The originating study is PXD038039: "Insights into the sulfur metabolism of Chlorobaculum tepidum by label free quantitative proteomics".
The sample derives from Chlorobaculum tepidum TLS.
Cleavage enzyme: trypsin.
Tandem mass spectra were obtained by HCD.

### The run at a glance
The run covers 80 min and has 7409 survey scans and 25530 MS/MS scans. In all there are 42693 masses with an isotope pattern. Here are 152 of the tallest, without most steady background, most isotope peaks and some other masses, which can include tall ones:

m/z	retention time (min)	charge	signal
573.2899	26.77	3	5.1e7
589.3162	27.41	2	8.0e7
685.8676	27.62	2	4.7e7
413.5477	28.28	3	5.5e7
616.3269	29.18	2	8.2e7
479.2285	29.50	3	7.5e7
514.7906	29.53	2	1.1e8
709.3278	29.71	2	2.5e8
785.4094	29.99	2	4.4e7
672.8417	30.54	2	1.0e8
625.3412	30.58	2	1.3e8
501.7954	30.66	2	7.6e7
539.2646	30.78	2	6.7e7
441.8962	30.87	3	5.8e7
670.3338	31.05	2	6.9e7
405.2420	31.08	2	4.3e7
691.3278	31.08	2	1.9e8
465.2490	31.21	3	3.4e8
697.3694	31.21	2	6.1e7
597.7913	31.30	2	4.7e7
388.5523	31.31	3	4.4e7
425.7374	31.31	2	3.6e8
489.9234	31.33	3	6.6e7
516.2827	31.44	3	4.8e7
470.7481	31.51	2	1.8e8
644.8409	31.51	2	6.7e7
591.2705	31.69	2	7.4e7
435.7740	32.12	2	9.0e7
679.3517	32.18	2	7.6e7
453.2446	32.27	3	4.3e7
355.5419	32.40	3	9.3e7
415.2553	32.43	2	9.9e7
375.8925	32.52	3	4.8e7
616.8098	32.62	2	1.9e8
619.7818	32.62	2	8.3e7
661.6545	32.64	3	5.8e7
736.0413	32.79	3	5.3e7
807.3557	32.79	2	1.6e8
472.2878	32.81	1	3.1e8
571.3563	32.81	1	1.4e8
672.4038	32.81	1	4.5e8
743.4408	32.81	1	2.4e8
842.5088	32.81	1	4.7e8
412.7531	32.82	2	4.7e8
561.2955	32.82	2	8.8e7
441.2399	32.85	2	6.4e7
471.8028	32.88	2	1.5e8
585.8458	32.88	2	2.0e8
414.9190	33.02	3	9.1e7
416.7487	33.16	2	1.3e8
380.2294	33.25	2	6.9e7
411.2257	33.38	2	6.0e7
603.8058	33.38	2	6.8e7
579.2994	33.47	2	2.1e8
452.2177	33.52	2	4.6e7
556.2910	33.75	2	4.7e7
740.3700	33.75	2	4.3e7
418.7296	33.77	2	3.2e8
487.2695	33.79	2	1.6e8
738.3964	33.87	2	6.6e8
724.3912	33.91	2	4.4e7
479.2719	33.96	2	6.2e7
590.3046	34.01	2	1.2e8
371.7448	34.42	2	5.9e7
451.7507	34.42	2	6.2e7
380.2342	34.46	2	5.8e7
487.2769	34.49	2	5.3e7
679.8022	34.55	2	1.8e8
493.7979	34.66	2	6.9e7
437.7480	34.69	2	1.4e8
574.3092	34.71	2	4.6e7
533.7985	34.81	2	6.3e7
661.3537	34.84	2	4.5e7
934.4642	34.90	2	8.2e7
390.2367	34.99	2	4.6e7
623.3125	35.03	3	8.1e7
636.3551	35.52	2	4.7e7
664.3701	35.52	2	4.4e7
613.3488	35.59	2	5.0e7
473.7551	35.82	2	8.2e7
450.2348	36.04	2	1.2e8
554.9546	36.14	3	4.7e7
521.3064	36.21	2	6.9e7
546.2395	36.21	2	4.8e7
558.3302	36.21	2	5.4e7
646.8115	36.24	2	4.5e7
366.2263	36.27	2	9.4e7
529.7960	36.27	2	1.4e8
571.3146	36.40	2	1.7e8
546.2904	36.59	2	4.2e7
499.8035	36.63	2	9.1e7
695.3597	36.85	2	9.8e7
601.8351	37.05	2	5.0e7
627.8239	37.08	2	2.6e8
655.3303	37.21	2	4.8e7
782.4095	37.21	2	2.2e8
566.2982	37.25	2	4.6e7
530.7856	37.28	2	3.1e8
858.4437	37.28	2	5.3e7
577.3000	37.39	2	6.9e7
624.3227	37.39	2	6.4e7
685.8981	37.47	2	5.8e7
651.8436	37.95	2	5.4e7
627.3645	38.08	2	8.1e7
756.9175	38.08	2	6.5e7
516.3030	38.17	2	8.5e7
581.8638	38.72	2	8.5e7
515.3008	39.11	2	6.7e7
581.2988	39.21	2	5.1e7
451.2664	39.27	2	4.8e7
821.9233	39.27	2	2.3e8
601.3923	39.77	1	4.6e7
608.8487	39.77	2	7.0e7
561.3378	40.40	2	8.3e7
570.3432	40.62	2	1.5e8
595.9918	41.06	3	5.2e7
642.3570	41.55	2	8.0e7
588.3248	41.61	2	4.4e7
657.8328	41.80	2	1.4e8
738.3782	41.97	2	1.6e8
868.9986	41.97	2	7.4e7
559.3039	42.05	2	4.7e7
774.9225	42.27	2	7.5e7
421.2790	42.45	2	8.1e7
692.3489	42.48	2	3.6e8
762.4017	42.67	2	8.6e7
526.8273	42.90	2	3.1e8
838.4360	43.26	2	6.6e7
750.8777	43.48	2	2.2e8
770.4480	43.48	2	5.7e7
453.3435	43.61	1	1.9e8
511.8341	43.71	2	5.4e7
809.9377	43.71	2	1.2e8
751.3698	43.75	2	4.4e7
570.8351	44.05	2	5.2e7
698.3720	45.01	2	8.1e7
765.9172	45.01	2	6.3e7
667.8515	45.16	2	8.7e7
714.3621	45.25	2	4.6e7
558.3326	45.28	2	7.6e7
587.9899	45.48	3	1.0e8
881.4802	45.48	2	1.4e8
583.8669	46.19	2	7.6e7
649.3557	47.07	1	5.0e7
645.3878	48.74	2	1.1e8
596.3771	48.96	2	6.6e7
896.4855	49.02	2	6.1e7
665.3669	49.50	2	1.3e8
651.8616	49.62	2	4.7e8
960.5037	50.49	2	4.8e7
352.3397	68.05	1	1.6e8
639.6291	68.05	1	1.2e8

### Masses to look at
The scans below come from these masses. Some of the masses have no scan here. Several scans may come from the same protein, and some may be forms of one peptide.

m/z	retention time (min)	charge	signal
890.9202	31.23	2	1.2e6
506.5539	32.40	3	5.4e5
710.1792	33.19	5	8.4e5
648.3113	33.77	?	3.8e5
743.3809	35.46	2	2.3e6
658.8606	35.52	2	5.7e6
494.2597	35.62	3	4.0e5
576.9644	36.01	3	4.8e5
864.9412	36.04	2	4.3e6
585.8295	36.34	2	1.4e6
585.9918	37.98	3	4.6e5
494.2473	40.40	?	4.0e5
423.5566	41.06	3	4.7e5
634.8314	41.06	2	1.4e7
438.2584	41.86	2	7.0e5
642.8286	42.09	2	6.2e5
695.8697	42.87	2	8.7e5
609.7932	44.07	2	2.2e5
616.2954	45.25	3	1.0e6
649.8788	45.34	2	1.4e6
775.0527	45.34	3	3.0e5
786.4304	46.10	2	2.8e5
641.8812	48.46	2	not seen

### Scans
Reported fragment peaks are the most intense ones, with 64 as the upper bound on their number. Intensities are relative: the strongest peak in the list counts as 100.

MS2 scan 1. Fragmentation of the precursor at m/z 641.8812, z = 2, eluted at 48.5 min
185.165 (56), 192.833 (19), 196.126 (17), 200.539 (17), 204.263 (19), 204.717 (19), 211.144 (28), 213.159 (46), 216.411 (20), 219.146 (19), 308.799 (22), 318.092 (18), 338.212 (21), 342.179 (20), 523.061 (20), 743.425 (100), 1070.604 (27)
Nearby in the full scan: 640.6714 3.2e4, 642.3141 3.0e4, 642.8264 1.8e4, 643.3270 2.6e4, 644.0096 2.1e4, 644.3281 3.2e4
Peptide candidates:
- VLVLDPGMLVAR (60%)
Labelled peaks: 743.425 is y7, 185.165 is a2, 213.159 is b2, 1070.604 is y10

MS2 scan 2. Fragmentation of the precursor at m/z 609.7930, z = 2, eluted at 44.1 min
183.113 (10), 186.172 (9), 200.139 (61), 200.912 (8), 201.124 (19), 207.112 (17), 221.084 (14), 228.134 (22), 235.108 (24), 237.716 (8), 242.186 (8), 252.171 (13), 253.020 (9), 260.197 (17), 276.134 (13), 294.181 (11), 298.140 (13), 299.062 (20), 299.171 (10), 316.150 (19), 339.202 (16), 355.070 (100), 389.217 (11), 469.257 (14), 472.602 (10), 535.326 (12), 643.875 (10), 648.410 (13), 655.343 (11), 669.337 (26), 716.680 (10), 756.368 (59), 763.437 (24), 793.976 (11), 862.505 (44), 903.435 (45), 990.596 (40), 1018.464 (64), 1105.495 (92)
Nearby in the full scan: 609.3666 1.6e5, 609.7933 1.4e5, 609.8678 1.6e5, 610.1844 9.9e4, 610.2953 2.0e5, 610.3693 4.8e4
Peptide candidates:
- ISDFSAEFFR (99%)
Labelled peaks: 1105.495 is y9, 1018.464 is y8, 756.368 is y6, 903.435 is y7, 669.337 is y5, 201.124 is b2, 316.150 is b3, 469.257 is y3, 298.140 is b3-H2O, 183.113 is b2-H2O

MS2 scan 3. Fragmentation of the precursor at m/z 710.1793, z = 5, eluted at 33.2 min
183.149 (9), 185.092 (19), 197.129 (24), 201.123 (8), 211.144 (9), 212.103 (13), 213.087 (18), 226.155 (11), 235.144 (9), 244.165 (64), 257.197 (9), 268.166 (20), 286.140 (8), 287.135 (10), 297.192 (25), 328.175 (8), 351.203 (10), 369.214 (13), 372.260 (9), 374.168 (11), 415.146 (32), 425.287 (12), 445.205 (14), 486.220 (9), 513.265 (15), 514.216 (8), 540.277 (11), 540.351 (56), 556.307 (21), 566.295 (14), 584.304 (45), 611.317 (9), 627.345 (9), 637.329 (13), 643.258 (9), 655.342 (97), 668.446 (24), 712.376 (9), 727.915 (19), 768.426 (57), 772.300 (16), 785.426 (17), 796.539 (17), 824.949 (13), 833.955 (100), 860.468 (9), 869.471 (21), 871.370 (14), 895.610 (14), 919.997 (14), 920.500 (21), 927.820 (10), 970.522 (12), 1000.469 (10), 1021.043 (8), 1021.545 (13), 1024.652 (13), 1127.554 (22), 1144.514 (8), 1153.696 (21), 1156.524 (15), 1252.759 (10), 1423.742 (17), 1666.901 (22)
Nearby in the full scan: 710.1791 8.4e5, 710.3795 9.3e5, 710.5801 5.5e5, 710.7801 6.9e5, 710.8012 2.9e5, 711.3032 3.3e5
Peptide candidates:
- APISSQAIPVATNGAQTTTAPDSDVEEVKKPAKPK (99%)
Labelled peaks: 833.955 is y15^2, 655.342 is b7, 244.165 is y2, 768.426 is b8, 540.351 is y5, 584.304 is b6, 415.146 is internal PDSD, 297.192 is internal KPA, 197.129 is internal PV, 668.446 is y6, 1666.901 is y15, 1153.696 is y10, 920.500 is y17^2+i, 556.307 is y15^3, 869.471 is y16^2, 268.166 is internal PVA, 727.915 is y13^2, 185.092 is internal PD-CO, 213.087 is internal PD, 796.539 is y7, 785.426 is y14^2, 513.265 is internal PISSQ, 919.997 is y17^2, 566.295 is b6-H2O, 895.610 is y8, 1021.545 is y19^2+i, 1024.652 is y9, 824.949 is y15-H2O^2, 637.329 is b7-H2O, 369.214 is b4, 970.522 is y18^2, 425.287 is y4-H2O, 226.155 is y2-H2O, 374.168 is internal SSQA, 540.277 is internal PVATNG, 1252.759 is y11, 351.203 is b4-H2O, 287.135 is internal SQA, 627.345 is a7, 860.468 is y16-H2O^2, 257.197 is internal KK, 643.258 is internal PDSDVE, 372.260 is y3, 211.144 is internal PI, 183.149 is internal PI-CO, 1021.043 is y19^2, 201.123 is internal IS, 514.216 is internal PDSDV

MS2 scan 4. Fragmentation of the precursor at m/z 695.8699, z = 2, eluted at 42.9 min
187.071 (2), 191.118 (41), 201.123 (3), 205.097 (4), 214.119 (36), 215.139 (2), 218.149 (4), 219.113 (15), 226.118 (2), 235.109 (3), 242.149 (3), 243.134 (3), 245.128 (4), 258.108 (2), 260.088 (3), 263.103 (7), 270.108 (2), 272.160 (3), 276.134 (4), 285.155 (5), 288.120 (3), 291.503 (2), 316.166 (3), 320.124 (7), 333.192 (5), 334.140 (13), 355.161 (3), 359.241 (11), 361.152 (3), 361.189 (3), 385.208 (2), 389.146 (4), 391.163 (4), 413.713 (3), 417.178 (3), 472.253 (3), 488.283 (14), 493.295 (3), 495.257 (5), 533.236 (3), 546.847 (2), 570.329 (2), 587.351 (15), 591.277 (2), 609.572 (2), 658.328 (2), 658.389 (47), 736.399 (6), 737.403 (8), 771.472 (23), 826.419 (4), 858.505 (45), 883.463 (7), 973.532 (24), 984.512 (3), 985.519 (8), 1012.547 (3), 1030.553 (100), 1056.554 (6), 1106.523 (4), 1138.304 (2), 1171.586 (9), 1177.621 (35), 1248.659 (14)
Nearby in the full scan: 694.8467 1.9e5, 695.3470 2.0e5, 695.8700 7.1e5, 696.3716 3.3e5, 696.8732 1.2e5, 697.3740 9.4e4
Peptide candidates:
- AAAFGDSLAVEALR (99%)
Labelled peaks: 1030.553 is y10, 658.389 is y6, 858.505 is y8, 214.119 is b3, 1177.621 is y11, 973.532 is y9, 771.472 is y7, 587.351 is y5, 488.283 is y4, 1248.659 is y12, 359.241 is y3, 320.124 is internal FGD, 333.192 is a4, 391.163 is internal AFGD, 205.097 is internal FG, 276.134 is internal AFG, 1012.547 is y10-H2O, 201.123 is internal SL, 260.088 is internal GDS, 272.160 is internal SLA, 533.236 is b6, 361.189 is b4, 570.329 is y5-NH3
Probable co-eluting peptide: AFDATFLQNYAK (2+), giving 218.149 is y2, 219.113 is b2, 334.140 is b3, 495.257 is y4, 736.399 is y6, 883.463 is y7, 984.512 is y8

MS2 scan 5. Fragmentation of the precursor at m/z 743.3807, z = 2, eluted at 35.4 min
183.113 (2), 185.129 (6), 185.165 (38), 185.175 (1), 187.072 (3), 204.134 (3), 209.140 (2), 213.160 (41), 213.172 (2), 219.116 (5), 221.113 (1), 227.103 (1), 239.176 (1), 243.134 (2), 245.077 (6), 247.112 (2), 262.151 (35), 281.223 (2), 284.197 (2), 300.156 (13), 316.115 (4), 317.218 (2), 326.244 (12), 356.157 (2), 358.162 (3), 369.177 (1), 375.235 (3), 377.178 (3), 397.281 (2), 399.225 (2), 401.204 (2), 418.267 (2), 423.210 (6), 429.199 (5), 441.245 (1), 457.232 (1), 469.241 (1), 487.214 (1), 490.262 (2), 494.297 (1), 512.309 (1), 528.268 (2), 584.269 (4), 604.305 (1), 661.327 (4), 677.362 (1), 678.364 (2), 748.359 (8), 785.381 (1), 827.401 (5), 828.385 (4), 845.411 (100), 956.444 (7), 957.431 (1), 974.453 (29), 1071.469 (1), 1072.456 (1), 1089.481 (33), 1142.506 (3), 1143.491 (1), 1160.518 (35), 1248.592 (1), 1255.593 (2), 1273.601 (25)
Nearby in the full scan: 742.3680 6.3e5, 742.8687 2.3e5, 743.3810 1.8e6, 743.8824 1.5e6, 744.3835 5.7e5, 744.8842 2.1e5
Peptide candidates:
- LVLADEPSGNLDSR (99%)
Labelled peaks: 845.411 is y8, 213.160 is b2, 185.165 is a2, 262.151 is y2, 1160.518 is y11, 1089.481 is y10, 974.453 is y9, 1273.601 is y12, 300.156 is internal LAD, 326.244 is b3, 748.359 is y7, 956.444 is y9-H2O, 245.077 is internal DE, 423.210 is y8^2, 185.129 is internal LA, 429.199 is internal LADE, 827.401 is y8-H2O, 828.385 is y8-NH3, 584.269 is internal PSGNLD, 661.327 is y6, 316.115 is internal ADE, 1142.506 is y11-H2O, 377.178 is y3, 187.072 is internal AD, 356.157 is internal PSGN, 284.197 is internal VLA, 397.281 is b4, 490.262 is y4, 1255.593 is y12-H2O, 399.225 is internal VLAD, 227.103 is internal EP, 512.309 is b5, 1071.469 is y10-H2O, 604.305 is y5, 1072.456 is y10-NH3, 469.241 is internal PSGNL, 1143.491 is y11-NH3, 957.431 is y9-NH3, 494.297 is b5-H2O

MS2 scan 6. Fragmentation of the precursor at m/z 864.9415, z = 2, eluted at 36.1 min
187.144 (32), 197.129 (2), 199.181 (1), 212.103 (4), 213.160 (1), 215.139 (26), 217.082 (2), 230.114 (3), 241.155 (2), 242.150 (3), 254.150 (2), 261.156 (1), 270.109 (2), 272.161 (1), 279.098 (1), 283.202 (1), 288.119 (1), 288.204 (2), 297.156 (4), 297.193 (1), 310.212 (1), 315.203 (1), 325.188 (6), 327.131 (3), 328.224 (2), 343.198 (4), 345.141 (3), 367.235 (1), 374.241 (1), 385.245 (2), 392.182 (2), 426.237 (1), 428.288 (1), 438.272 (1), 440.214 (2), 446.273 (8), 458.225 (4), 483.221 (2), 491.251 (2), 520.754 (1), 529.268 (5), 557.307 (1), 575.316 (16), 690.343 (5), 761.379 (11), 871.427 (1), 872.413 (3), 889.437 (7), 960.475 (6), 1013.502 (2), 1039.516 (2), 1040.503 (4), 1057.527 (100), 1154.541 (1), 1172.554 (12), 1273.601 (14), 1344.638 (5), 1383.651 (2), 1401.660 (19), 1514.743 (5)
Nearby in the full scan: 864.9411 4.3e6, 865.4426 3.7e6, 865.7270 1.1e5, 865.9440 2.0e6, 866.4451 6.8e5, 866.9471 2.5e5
Peptide candidates:
- TLIGATDPAQADEGTIR (99%)
Labelled peaks: 1057.527 is y10, 187.144 is a2, 215.139 is b2, 1401.660 is y14, 575.316 is y5, 1273.601 is y12, 1172.554 is y11, 761.379 is y7, 446.273 is y4, 889.437 is y8, 960.475 is y9, 690.343 is y6, 529.268 is y10^2, 1344.638 is y13, 1514.743 is y15, 1040.503 is y10-NH3, 212.103 is internal GAT-H2O, 343.198 is internal IGAT, 297.156 is internal PAQ, 872.413 is y8-NH3, 230.114 is internal GAT, 242.150 is internal IGA, 345.141 is internal GATD, 1039.516 is y10-H2O, 483.221 is internal PAQAD, 328.224 is b3, 288.204 is y2, 1383.651 is y14-H2O, 385.245 is b4, 254.150 is internal GTI-H2O, 197.129 is b2-H2O, 217.082 is internal TD, 270.109 is internal ATD-H2O, 557.307 is y5-H2O, 871.427 is y8-H2O, 438.272 is b5-H2O, 310.212 is b3-H2O, 1154.541 is y11-H2O, 520.754 is y10-NH3^2, 272.161 is internal GTI, 367.235 is b4-H2O, 288.119 is internal ATD

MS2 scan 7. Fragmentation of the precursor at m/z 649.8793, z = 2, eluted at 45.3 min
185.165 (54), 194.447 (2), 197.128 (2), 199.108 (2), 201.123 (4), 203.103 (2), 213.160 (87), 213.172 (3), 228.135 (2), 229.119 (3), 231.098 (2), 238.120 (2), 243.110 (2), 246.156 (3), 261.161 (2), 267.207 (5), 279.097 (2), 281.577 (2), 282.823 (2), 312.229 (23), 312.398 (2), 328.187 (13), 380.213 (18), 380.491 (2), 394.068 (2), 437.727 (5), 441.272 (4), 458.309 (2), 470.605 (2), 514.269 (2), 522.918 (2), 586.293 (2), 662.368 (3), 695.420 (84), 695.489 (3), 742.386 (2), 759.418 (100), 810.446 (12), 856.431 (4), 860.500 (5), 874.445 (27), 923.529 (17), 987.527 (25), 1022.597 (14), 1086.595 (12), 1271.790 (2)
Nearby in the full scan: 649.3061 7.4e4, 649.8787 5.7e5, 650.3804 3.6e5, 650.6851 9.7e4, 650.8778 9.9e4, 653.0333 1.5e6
Peptide candidates:
- VLVLDPGM(ox)LVAR (99%)
Labelled peaks: 759.418 is y7, 213.160 is b2, 695.420 is y7-CH4SO, 185.165 is a2, 874.445 is y8, 987.527 is y9, 312.229 is b3, 380.213 is y7^2, 923.529 is y9-CH4SO, 1022.597 is y10-CH4SO, 328.187 is internal VLD, 1086.595 is y10, 810.446 is y8-CH4SO, 437.727 is y8^2, 441.272 is internal LVLD, 856.431 is y8-H2O, 201.123 is internal LD-CO, 229.119 is internal LD, 662.368 is y6, 246.156 is y2, 458.309 is y4, 742.386 is y7-NH3, 514.269 is internal PGM(ox)LV

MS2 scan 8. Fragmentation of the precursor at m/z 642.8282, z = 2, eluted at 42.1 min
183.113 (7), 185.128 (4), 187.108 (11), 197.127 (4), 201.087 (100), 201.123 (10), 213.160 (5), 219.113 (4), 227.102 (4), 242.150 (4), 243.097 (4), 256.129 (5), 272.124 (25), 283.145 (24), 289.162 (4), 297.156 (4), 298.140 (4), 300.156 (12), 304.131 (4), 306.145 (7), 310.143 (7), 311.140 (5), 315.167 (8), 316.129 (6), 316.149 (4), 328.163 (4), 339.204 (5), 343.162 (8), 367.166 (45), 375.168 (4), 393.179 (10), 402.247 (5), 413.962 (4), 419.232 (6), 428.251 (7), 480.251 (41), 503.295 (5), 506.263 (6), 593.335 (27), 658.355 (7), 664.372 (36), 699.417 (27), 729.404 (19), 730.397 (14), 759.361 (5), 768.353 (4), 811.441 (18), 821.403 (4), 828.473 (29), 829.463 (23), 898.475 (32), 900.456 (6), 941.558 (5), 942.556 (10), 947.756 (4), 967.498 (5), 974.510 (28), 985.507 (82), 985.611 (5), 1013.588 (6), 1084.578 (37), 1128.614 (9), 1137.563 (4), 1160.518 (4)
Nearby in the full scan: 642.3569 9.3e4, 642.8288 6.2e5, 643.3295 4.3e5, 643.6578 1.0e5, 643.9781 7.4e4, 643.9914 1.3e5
Peptide candidates:
- AEVSSFALLGM(diox)K (90%)
Labelled peaks: 201.087 is b2, 985.507 is y9, 367.166 is y3, 480.251 is y4, 1084.578 is y10, 664.372 is y6, 898.475 is y8, 593.335 is y5, 811.441 is y7, 300.156 is b3, 187.108 is internal VS, 393.179 is internal SSFA, 310.143 is y2, 306.145 is internal SFA, 419.232 is internal SFAL, 967.498 is y9-H2O, 185.128 is internal AL, 316.149 is internal EVS, 298.140 is internal EVS-H2O, 219.113 is internal FA

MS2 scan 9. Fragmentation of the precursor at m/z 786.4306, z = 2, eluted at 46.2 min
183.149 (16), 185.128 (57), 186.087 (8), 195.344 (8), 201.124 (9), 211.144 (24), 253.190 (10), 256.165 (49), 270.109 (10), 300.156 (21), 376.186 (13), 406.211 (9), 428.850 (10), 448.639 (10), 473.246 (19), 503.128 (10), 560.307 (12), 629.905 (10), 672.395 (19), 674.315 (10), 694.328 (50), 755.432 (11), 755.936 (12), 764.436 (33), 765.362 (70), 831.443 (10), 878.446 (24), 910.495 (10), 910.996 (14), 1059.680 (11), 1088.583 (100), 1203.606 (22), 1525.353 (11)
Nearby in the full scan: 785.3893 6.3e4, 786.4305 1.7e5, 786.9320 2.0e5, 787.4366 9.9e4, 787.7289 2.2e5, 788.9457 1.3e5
Peptide candidates:
- AIALDPLLAGAYNNR (99%)
Labelled peaks: 1088.583 is y10, 765.362 is y7, 185.128 is b2, 694.328 is y6, 256.165 is b3, 211.144 is internal PL, 878.446 is y8, 1203.606 is y11, 300.156 is internal ALD, 183.149 is internal PL-CO

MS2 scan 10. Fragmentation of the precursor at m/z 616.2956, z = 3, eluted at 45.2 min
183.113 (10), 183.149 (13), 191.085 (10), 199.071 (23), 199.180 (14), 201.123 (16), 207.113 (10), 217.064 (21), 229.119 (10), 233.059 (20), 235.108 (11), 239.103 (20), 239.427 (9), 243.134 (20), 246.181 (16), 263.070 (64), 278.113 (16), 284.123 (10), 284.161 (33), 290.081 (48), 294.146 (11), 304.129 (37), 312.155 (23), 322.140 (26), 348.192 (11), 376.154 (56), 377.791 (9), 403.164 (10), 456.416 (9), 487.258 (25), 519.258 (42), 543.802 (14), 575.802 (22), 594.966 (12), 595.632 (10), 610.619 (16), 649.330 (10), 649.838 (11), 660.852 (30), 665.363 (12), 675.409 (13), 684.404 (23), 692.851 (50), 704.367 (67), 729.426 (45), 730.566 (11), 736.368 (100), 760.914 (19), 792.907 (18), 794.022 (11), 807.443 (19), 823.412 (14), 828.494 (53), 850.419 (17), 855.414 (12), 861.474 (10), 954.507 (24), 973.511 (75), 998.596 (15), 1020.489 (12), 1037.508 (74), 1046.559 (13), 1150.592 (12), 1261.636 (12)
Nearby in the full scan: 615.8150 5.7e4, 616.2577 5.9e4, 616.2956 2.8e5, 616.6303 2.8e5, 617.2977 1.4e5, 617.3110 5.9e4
Peptide candidates:
- M(ox)DLSSFLPFRDEM(ox)VK (99%)
Labelled peaks: 736.368 is y12^2, 973.511 is y8-CH4SO, 1037.508 is y8, 704.367 is y12-CH4SO^2, 263.070 is b2, 376.154 is b3, 692.851 is y11^2, 519.258 is y8^2, 304.129 is internal SSF-H2O, 660.852 is y11-CH4SO^2, 322.140 is internal SSF, 487.258 is y8-CH4SO^2, 199.071 is b2-CH4SO, 312.155 is b3-CH4SO, 575.802 is y9^2, 760.914 is y13-CH4SO^2, 792.907 is y13^2, 850.419 is y14^2, 246.181 is y2, 610.619 is prec-NH3^3, 543.802 is y9-CH4SO^2, 1150.592 is y9, 1020.489 is y8-NH3, 594.966 is prec-CH4SO^3, 348.192 is internal SFL, 649.330 is y10^2

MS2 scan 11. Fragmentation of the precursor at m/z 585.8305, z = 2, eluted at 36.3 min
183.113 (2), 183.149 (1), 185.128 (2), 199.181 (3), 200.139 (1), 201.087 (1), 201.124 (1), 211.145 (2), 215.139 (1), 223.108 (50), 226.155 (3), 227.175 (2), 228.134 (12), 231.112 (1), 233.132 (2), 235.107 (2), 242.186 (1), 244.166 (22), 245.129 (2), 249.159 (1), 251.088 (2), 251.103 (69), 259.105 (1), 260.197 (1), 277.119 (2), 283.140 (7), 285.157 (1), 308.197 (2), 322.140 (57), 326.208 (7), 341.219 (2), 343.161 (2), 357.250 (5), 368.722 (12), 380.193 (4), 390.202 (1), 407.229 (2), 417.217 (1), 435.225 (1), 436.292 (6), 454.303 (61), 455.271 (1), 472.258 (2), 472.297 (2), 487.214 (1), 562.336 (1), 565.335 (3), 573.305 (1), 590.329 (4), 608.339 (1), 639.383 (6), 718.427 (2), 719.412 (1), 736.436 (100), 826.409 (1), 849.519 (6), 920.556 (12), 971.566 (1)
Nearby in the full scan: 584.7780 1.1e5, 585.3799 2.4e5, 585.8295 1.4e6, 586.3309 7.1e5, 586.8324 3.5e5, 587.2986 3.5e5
Peptide candidates:
- SYALPGQPPLK (99%)
Labelled peaks: 736.436 is y7, 251.103 is b2, 454.303 is y4, 322.140 is b3, 223.108 is a2, 368.722 is y7^2, 920.556 is y9, 283.140 is internal PGQ, 639.383 is y6, 849.519 is y8, 436.292 is y4-H2O, 357.250 is y3, 590.329 is internal PGQPPL, 380.193 is internal PGQP, 565.335 is y5-NH3, 235.107 is internal YA, 407.229 is a4, 308.197 is internal PPL, 185.128 is internal AL, 211.145 is internal LP, 183.149 is internal LP-CO, 435.225 is b4, 242.186 is y2-H2O, 719.412 is y7-NH3, 260.197 is y2, 417.217 is b4-H2O

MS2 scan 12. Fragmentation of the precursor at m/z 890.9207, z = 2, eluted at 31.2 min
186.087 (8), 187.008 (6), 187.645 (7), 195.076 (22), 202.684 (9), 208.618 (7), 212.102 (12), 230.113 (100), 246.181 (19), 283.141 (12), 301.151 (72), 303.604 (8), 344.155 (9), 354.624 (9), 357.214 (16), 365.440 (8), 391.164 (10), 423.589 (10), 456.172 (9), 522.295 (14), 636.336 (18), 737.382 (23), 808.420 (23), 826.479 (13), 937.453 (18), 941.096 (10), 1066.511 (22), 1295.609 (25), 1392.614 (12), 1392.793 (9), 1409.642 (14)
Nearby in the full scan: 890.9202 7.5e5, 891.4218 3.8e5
Peptide candidates:
- TQAANTQEEATNFEVK (99%)
Labelled peaks: 230.113 is b2, 301.151 is b3, 1295.609 is y11, 808.420 is y7, 737.382 is y6, 1066.511 is y9, 246.181 is y2, 937.453 is y8, 636.336 is y5, 357.214 is y3-H2O, 1409.642 is y12, 522.295 is y4, 283.141 is b3-H2O, 212.102 is b2-H2O, 391.164 is internal NFE, 344.155 is internal NTQ, 186.087 is internal AN

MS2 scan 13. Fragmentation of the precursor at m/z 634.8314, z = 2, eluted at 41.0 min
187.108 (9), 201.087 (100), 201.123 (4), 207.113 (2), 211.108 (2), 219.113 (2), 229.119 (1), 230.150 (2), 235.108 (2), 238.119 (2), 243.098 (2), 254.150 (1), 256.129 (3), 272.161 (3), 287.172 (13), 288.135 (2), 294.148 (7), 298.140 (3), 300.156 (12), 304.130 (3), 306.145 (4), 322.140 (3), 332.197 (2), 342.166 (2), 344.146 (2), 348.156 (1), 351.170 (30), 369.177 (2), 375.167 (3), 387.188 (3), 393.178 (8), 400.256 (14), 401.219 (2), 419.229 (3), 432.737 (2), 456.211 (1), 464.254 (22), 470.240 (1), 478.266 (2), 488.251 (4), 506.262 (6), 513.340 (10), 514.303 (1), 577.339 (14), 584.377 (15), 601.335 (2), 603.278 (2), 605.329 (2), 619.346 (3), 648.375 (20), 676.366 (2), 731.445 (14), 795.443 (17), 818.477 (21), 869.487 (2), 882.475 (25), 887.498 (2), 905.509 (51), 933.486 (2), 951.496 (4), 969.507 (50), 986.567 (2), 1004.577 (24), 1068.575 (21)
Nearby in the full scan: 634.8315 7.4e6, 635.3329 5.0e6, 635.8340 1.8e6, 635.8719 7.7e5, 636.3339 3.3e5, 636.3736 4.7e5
Against scan 8, this peptide measures about 15.99 Da lighter. Shared peaks include that scan's b2 and b3. Moved by the same mass: that scan's y2 to 294.148, y3 to 351.170, y4 to 464.254, y5 to 577.339, y6 to 648.375.
Peptide candidates:
- AEVSSFALLGM(ox)K (99%)
Labelled peaks: 201.087 is b2, 905.509 is y9-CH4SO, 969.507 is y9, 351.170 is y3, 882.475 is y8, 1004.577 is y10-CH4SO, 464.254 is y4, 1068.575 is y10, 818.477 is y8-CH4SO, 648.375 is y6, 795.443 is y7, 584.377 is y6-CH4SO, 577.339 is y5, 400.256 is y4-CH4SO, 731.445 is y7-CH4SO, 287.172 is y3-CH4SO, 300.156 is b3, 513.340 is y5-CH4SO, 187.108 is internal VS, 393.178 is internal SSFA, 294.148 is y2, 306.145 is internal SFA, 951.496 is y9-H2O, 201.123 is internal EV-CO, 419.229 is internal SFAL, 272.161 is a3, 304.130 is internal SSF-H2O, 322.140 is internal SSF, 387.188 is b4, 369.177 is b4-H2O, 207.113 is internal SF-CO, 432.737 is y8-H2O^2, 219.113 is internal FA, 235.108 is internal SF, 288.135 is internal SFA-H2O, 230.150 is y2-CH4SO, 332.197 is internal FAL, 211.108 is internal EV-H2O, 603.278 is b6-H2O, 229.119 is internal EV, 456.211 is b5-H2O

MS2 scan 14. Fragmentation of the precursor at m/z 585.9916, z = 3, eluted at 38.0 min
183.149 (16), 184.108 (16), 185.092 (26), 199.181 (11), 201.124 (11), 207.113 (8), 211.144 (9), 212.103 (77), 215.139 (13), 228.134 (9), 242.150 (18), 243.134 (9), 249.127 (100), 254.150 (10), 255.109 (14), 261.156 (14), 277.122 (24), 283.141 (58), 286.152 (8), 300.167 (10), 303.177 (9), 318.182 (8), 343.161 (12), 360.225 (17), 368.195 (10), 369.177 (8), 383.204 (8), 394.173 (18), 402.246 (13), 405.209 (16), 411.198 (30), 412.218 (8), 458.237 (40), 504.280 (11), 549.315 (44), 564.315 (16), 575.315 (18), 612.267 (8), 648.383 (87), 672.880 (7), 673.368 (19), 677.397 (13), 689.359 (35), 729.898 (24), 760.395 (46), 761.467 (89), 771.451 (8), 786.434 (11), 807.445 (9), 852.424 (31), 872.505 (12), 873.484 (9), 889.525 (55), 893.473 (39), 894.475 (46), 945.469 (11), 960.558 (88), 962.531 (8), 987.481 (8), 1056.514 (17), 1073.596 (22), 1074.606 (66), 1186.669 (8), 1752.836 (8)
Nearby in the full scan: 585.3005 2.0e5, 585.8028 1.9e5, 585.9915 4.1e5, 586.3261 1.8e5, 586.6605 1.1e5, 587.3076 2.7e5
Peptide candidates:
- SPINGTIISLSSKPGER (90%)
Labelled peaks: 760.395 is y7, 458.237 is y4, 185.092 is b2, 729.898 is y14^2, 1073.596 is y10, 673.368 is y6, 786.434 is y15^2, 873.484 is y8, 1186.669 is y11, 286.152 is y2-H2O, 412.218 is b4, 672.880 is y13^2
Probable co-eluting peptide: LGFYNAVTER (2+), giving 318.182 is b3, 405.209 is y3, 504.280 is y4, 575.315 is y5, 689.359 is y6, 852.424 is y7, 1056.514 is y9

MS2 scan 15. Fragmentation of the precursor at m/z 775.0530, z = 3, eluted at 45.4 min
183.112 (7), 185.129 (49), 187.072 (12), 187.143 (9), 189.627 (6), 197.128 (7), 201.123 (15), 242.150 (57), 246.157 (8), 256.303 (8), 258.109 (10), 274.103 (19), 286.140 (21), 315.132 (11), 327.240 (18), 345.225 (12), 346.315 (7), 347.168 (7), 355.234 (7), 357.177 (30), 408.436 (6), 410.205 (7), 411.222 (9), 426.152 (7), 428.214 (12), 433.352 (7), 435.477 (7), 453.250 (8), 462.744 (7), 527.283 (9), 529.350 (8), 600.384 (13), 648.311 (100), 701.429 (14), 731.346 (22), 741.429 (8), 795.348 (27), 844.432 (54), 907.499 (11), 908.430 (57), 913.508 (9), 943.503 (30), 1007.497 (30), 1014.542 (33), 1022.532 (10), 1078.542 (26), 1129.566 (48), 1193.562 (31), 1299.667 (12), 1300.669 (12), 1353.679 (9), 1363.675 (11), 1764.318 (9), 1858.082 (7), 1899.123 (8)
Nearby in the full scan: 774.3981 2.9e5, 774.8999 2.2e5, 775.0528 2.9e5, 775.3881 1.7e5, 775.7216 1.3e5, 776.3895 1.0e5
Peptide candidates:
- TGDIAAAGEAISSTTEM(ox)TAAIVAR (90%)
Labelled peaks: 1078.542 is y10, 274.103 is b3, 701.429 is y7, 600.384 is y6, 345.225 is y3, 1353.679 is y13, 913.508 is y9-CH4SO, 529.350 is y5, 246.157 is y2
Probable co-eluting peptide: LAGLDAVIM(ox)PGFGDR (2+), giving 185.129 is b2, 242.150 is b3, 347.168 is y3, 355.234 is b4, 648.311 is y6, 795.348 is y7, 908.430 is y8, 1007.497 is y9, 1193.562 is y11, 1363.675 is y13

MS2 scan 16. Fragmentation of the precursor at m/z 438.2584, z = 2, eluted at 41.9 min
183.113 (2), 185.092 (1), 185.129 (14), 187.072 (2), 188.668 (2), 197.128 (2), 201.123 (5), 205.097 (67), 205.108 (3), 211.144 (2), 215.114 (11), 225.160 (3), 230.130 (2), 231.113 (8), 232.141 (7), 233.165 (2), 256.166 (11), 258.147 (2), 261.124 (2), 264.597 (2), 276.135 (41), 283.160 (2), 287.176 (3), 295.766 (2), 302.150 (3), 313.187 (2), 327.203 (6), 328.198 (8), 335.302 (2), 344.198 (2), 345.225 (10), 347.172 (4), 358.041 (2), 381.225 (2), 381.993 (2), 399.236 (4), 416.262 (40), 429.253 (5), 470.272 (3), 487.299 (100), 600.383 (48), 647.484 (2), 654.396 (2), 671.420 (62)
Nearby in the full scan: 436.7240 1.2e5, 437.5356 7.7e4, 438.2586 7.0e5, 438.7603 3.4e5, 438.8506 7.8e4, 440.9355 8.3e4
Peptide candidates:
- GFALAALGR (99%)
Labelled peaks: 487.299 is y5, 205.097 is b2, 671.420 is y7, 600.383 is y6, 276.135 is b3, 416.262 is y4, 185.129 is internal AL, 215.114 is y2-NH3, 256.166 is internal ALA, 345.225 is y3, 328.198 is y3-NH3, 232.141 is y2, 327.203 is internal ALAA, 429.253 is prec-H2O^2, 399.236 is y4-NH3, 470.272 is y5-NH3, 313.187 is internal AALG, 654.396 is y7-NH3

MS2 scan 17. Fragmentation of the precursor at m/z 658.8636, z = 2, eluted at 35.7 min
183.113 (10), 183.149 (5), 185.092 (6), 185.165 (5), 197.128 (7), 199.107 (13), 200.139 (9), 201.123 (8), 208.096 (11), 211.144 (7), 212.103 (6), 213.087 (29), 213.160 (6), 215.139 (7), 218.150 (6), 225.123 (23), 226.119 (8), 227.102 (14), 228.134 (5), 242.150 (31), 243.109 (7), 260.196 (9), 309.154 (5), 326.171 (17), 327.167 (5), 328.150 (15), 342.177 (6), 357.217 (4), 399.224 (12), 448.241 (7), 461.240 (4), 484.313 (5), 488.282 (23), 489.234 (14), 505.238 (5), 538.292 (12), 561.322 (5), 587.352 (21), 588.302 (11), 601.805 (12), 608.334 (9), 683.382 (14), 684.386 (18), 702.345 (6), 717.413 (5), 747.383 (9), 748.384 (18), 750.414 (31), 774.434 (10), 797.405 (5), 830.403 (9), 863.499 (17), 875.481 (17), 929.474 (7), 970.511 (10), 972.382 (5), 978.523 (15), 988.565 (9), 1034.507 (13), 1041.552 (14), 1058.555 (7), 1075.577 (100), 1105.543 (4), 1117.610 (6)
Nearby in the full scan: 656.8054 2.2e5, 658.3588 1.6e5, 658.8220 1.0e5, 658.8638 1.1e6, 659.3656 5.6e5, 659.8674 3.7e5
Peptide candidates:
- IQPDIYVNQVK (99%)
Labelled peaks: 1075.577 is y9, 242.150 is b2, 750.414 is y6, 488.282 is y4, 225.123 is b2-NH3, 587.352 is y5, 863.499 is y7, 326.171 is internal PDI, 978.523 is y8, 489.234 is internal PDIY, 538.292 is y9^2, 588.302 is internal PDIYV, 1058.555 is y9-NH3, 342.177 is internal VNQ, 702.345 is internal PDIYVN, 505.238 is internal YVNQ, 357.217 is y3-NH3

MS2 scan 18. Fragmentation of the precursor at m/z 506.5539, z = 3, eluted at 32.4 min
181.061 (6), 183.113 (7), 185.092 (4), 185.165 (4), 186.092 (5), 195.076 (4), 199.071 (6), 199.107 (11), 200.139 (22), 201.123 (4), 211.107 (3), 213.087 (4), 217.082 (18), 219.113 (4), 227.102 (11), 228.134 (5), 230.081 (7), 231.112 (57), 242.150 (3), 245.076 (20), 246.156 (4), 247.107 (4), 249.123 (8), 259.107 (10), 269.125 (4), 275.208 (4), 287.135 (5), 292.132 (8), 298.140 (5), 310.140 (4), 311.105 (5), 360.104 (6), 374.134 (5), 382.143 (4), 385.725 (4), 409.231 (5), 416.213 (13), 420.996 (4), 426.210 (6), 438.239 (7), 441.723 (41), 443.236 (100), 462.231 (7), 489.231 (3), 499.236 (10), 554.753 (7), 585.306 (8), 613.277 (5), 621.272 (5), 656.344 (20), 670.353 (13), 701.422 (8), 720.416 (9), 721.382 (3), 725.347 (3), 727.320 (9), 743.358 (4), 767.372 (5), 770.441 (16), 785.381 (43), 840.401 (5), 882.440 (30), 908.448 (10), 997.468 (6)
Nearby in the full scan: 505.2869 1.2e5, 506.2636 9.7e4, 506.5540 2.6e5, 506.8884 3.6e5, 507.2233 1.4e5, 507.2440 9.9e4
Peptide candidates: no peptide assigned

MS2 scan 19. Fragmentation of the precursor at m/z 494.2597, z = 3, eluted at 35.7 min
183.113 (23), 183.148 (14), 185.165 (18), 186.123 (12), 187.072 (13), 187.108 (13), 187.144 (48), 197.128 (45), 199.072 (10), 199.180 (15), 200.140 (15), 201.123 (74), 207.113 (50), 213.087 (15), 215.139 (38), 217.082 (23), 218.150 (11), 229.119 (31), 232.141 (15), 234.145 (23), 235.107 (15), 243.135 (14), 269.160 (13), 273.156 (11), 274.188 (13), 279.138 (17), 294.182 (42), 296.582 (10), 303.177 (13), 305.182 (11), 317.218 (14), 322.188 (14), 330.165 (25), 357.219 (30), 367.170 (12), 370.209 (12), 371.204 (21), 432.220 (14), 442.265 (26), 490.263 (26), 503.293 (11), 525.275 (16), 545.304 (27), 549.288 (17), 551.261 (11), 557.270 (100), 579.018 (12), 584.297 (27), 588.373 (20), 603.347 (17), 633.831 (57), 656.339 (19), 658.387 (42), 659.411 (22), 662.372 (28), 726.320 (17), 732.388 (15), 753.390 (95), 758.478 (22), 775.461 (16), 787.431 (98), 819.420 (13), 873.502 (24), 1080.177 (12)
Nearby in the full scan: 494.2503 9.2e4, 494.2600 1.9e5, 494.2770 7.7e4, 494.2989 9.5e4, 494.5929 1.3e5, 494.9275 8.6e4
Peptide candidates:
- TFKGEVSEIANSAK (90%)
Labelled peaks: 201.123 is y2-NH3, 490.263 is y5, 603.347 is y6, 200.140 is y2-H2O, 732.388 is y7, 819.420 is y8, 305.182 is y3, 218.150 is y2

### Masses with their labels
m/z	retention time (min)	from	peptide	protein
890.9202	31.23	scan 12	TQAANTQEEATNFEVK	Membrane fusion efflux protein, putative (Q8KCR5)
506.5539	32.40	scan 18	not assigned	-
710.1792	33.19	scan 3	APISSQAIPVATNGAQTTTAPDSDVEEVKKPAKPK	Uncharacterized protein (Q8KD70)
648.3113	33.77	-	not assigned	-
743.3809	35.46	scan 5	LVLADEPSGNLDSR	lolD2
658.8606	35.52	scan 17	IQPDIYVNQVK	Membrane fusion efflux protein, putative (Q8KCR5)
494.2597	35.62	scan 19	TFKGEVSEIANSAK	Membrane fusion efflux protein, putative (Q8KCR5)
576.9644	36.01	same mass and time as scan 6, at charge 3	TLIGATDPAQADEGTIR	ndk
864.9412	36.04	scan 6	TLIGATDPAQADEGTIR	ndk
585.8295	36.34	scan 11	SYALPGQPPLK	lolD2
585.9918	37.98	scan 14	SPINGTIISLSSKPGER	Membrane fusion efflux protein, putative (Q8KCR5)
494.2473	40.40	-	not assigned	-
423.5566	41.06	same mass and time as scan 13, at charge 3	AEVSSFALLGM(ox)K	Uncharacterized protein (Q8KD70)
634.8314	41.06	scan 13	AEVSSFALLGM(ox)K	Uncharacterized protein (Q8KD70)
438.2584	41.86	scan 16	GFALAALGR	TPR domain protein (Q8KAT0)
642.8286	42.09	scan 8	AEVSSFALLGM(diox)K	Uncharacterized protein (Q8KD70)
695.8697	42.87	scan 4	AAAFGDSLAVEALR	TPR domain protein (Q8KAT0)
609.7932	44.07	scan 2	ISDFSAEFFR	mobBA
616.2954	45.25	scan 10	M(ox)DLSSFLPFRDEM(ox)VK	Uncharacterized protein (Q8KD70)
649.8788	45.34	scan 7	VLVLDPGM(ox)LVAR	TPR domain protein (Q8KAT0)
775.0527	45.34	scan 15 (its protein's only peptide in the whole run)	TGDIAAAGEAISSTTEM(ox)TAAIVAR	leuB (rests on one peptide)
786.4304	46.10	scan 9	AIALDPLLAGAYNNR	TPR domain protein (Q8KAT0)
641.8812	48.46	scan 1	VLVLDPGMLVAR (uncertain)	TPR domain protein (Q8KAT0), if the peptide is right

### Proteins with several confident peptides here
- Scans 3, 8, 10 and 13: 3 peptides of Uncharacterized protein (CT1184, Q8KD70). These scans cover residues 1-15, 79-90 and 212-246 of its 256 residues.
- Scans 4, 7, 9 and 16: 4 peptides of TPR domain protein (CT2075, Q8KAT0). These scans cover residues 85-93, 138-152, 206-217 and 274-287 of its 297 residues. Scan 1 may belong here too.
- Scans 5 and 11: 2 peptides of Lipoprotein-releasing system ATP-binding protein LolD 2 (lolD2, Q8KCE8). These scans cover residues 27-37 and 185-198 of its 247 residues.
- Scans 12, 14, 17 and 19: 4 peptides of Membrane fusion efflux protein, putative (CT1348, Q8KCR5). These scans cover residues 96-106, 192-208 and 260-289 of its 422 residues.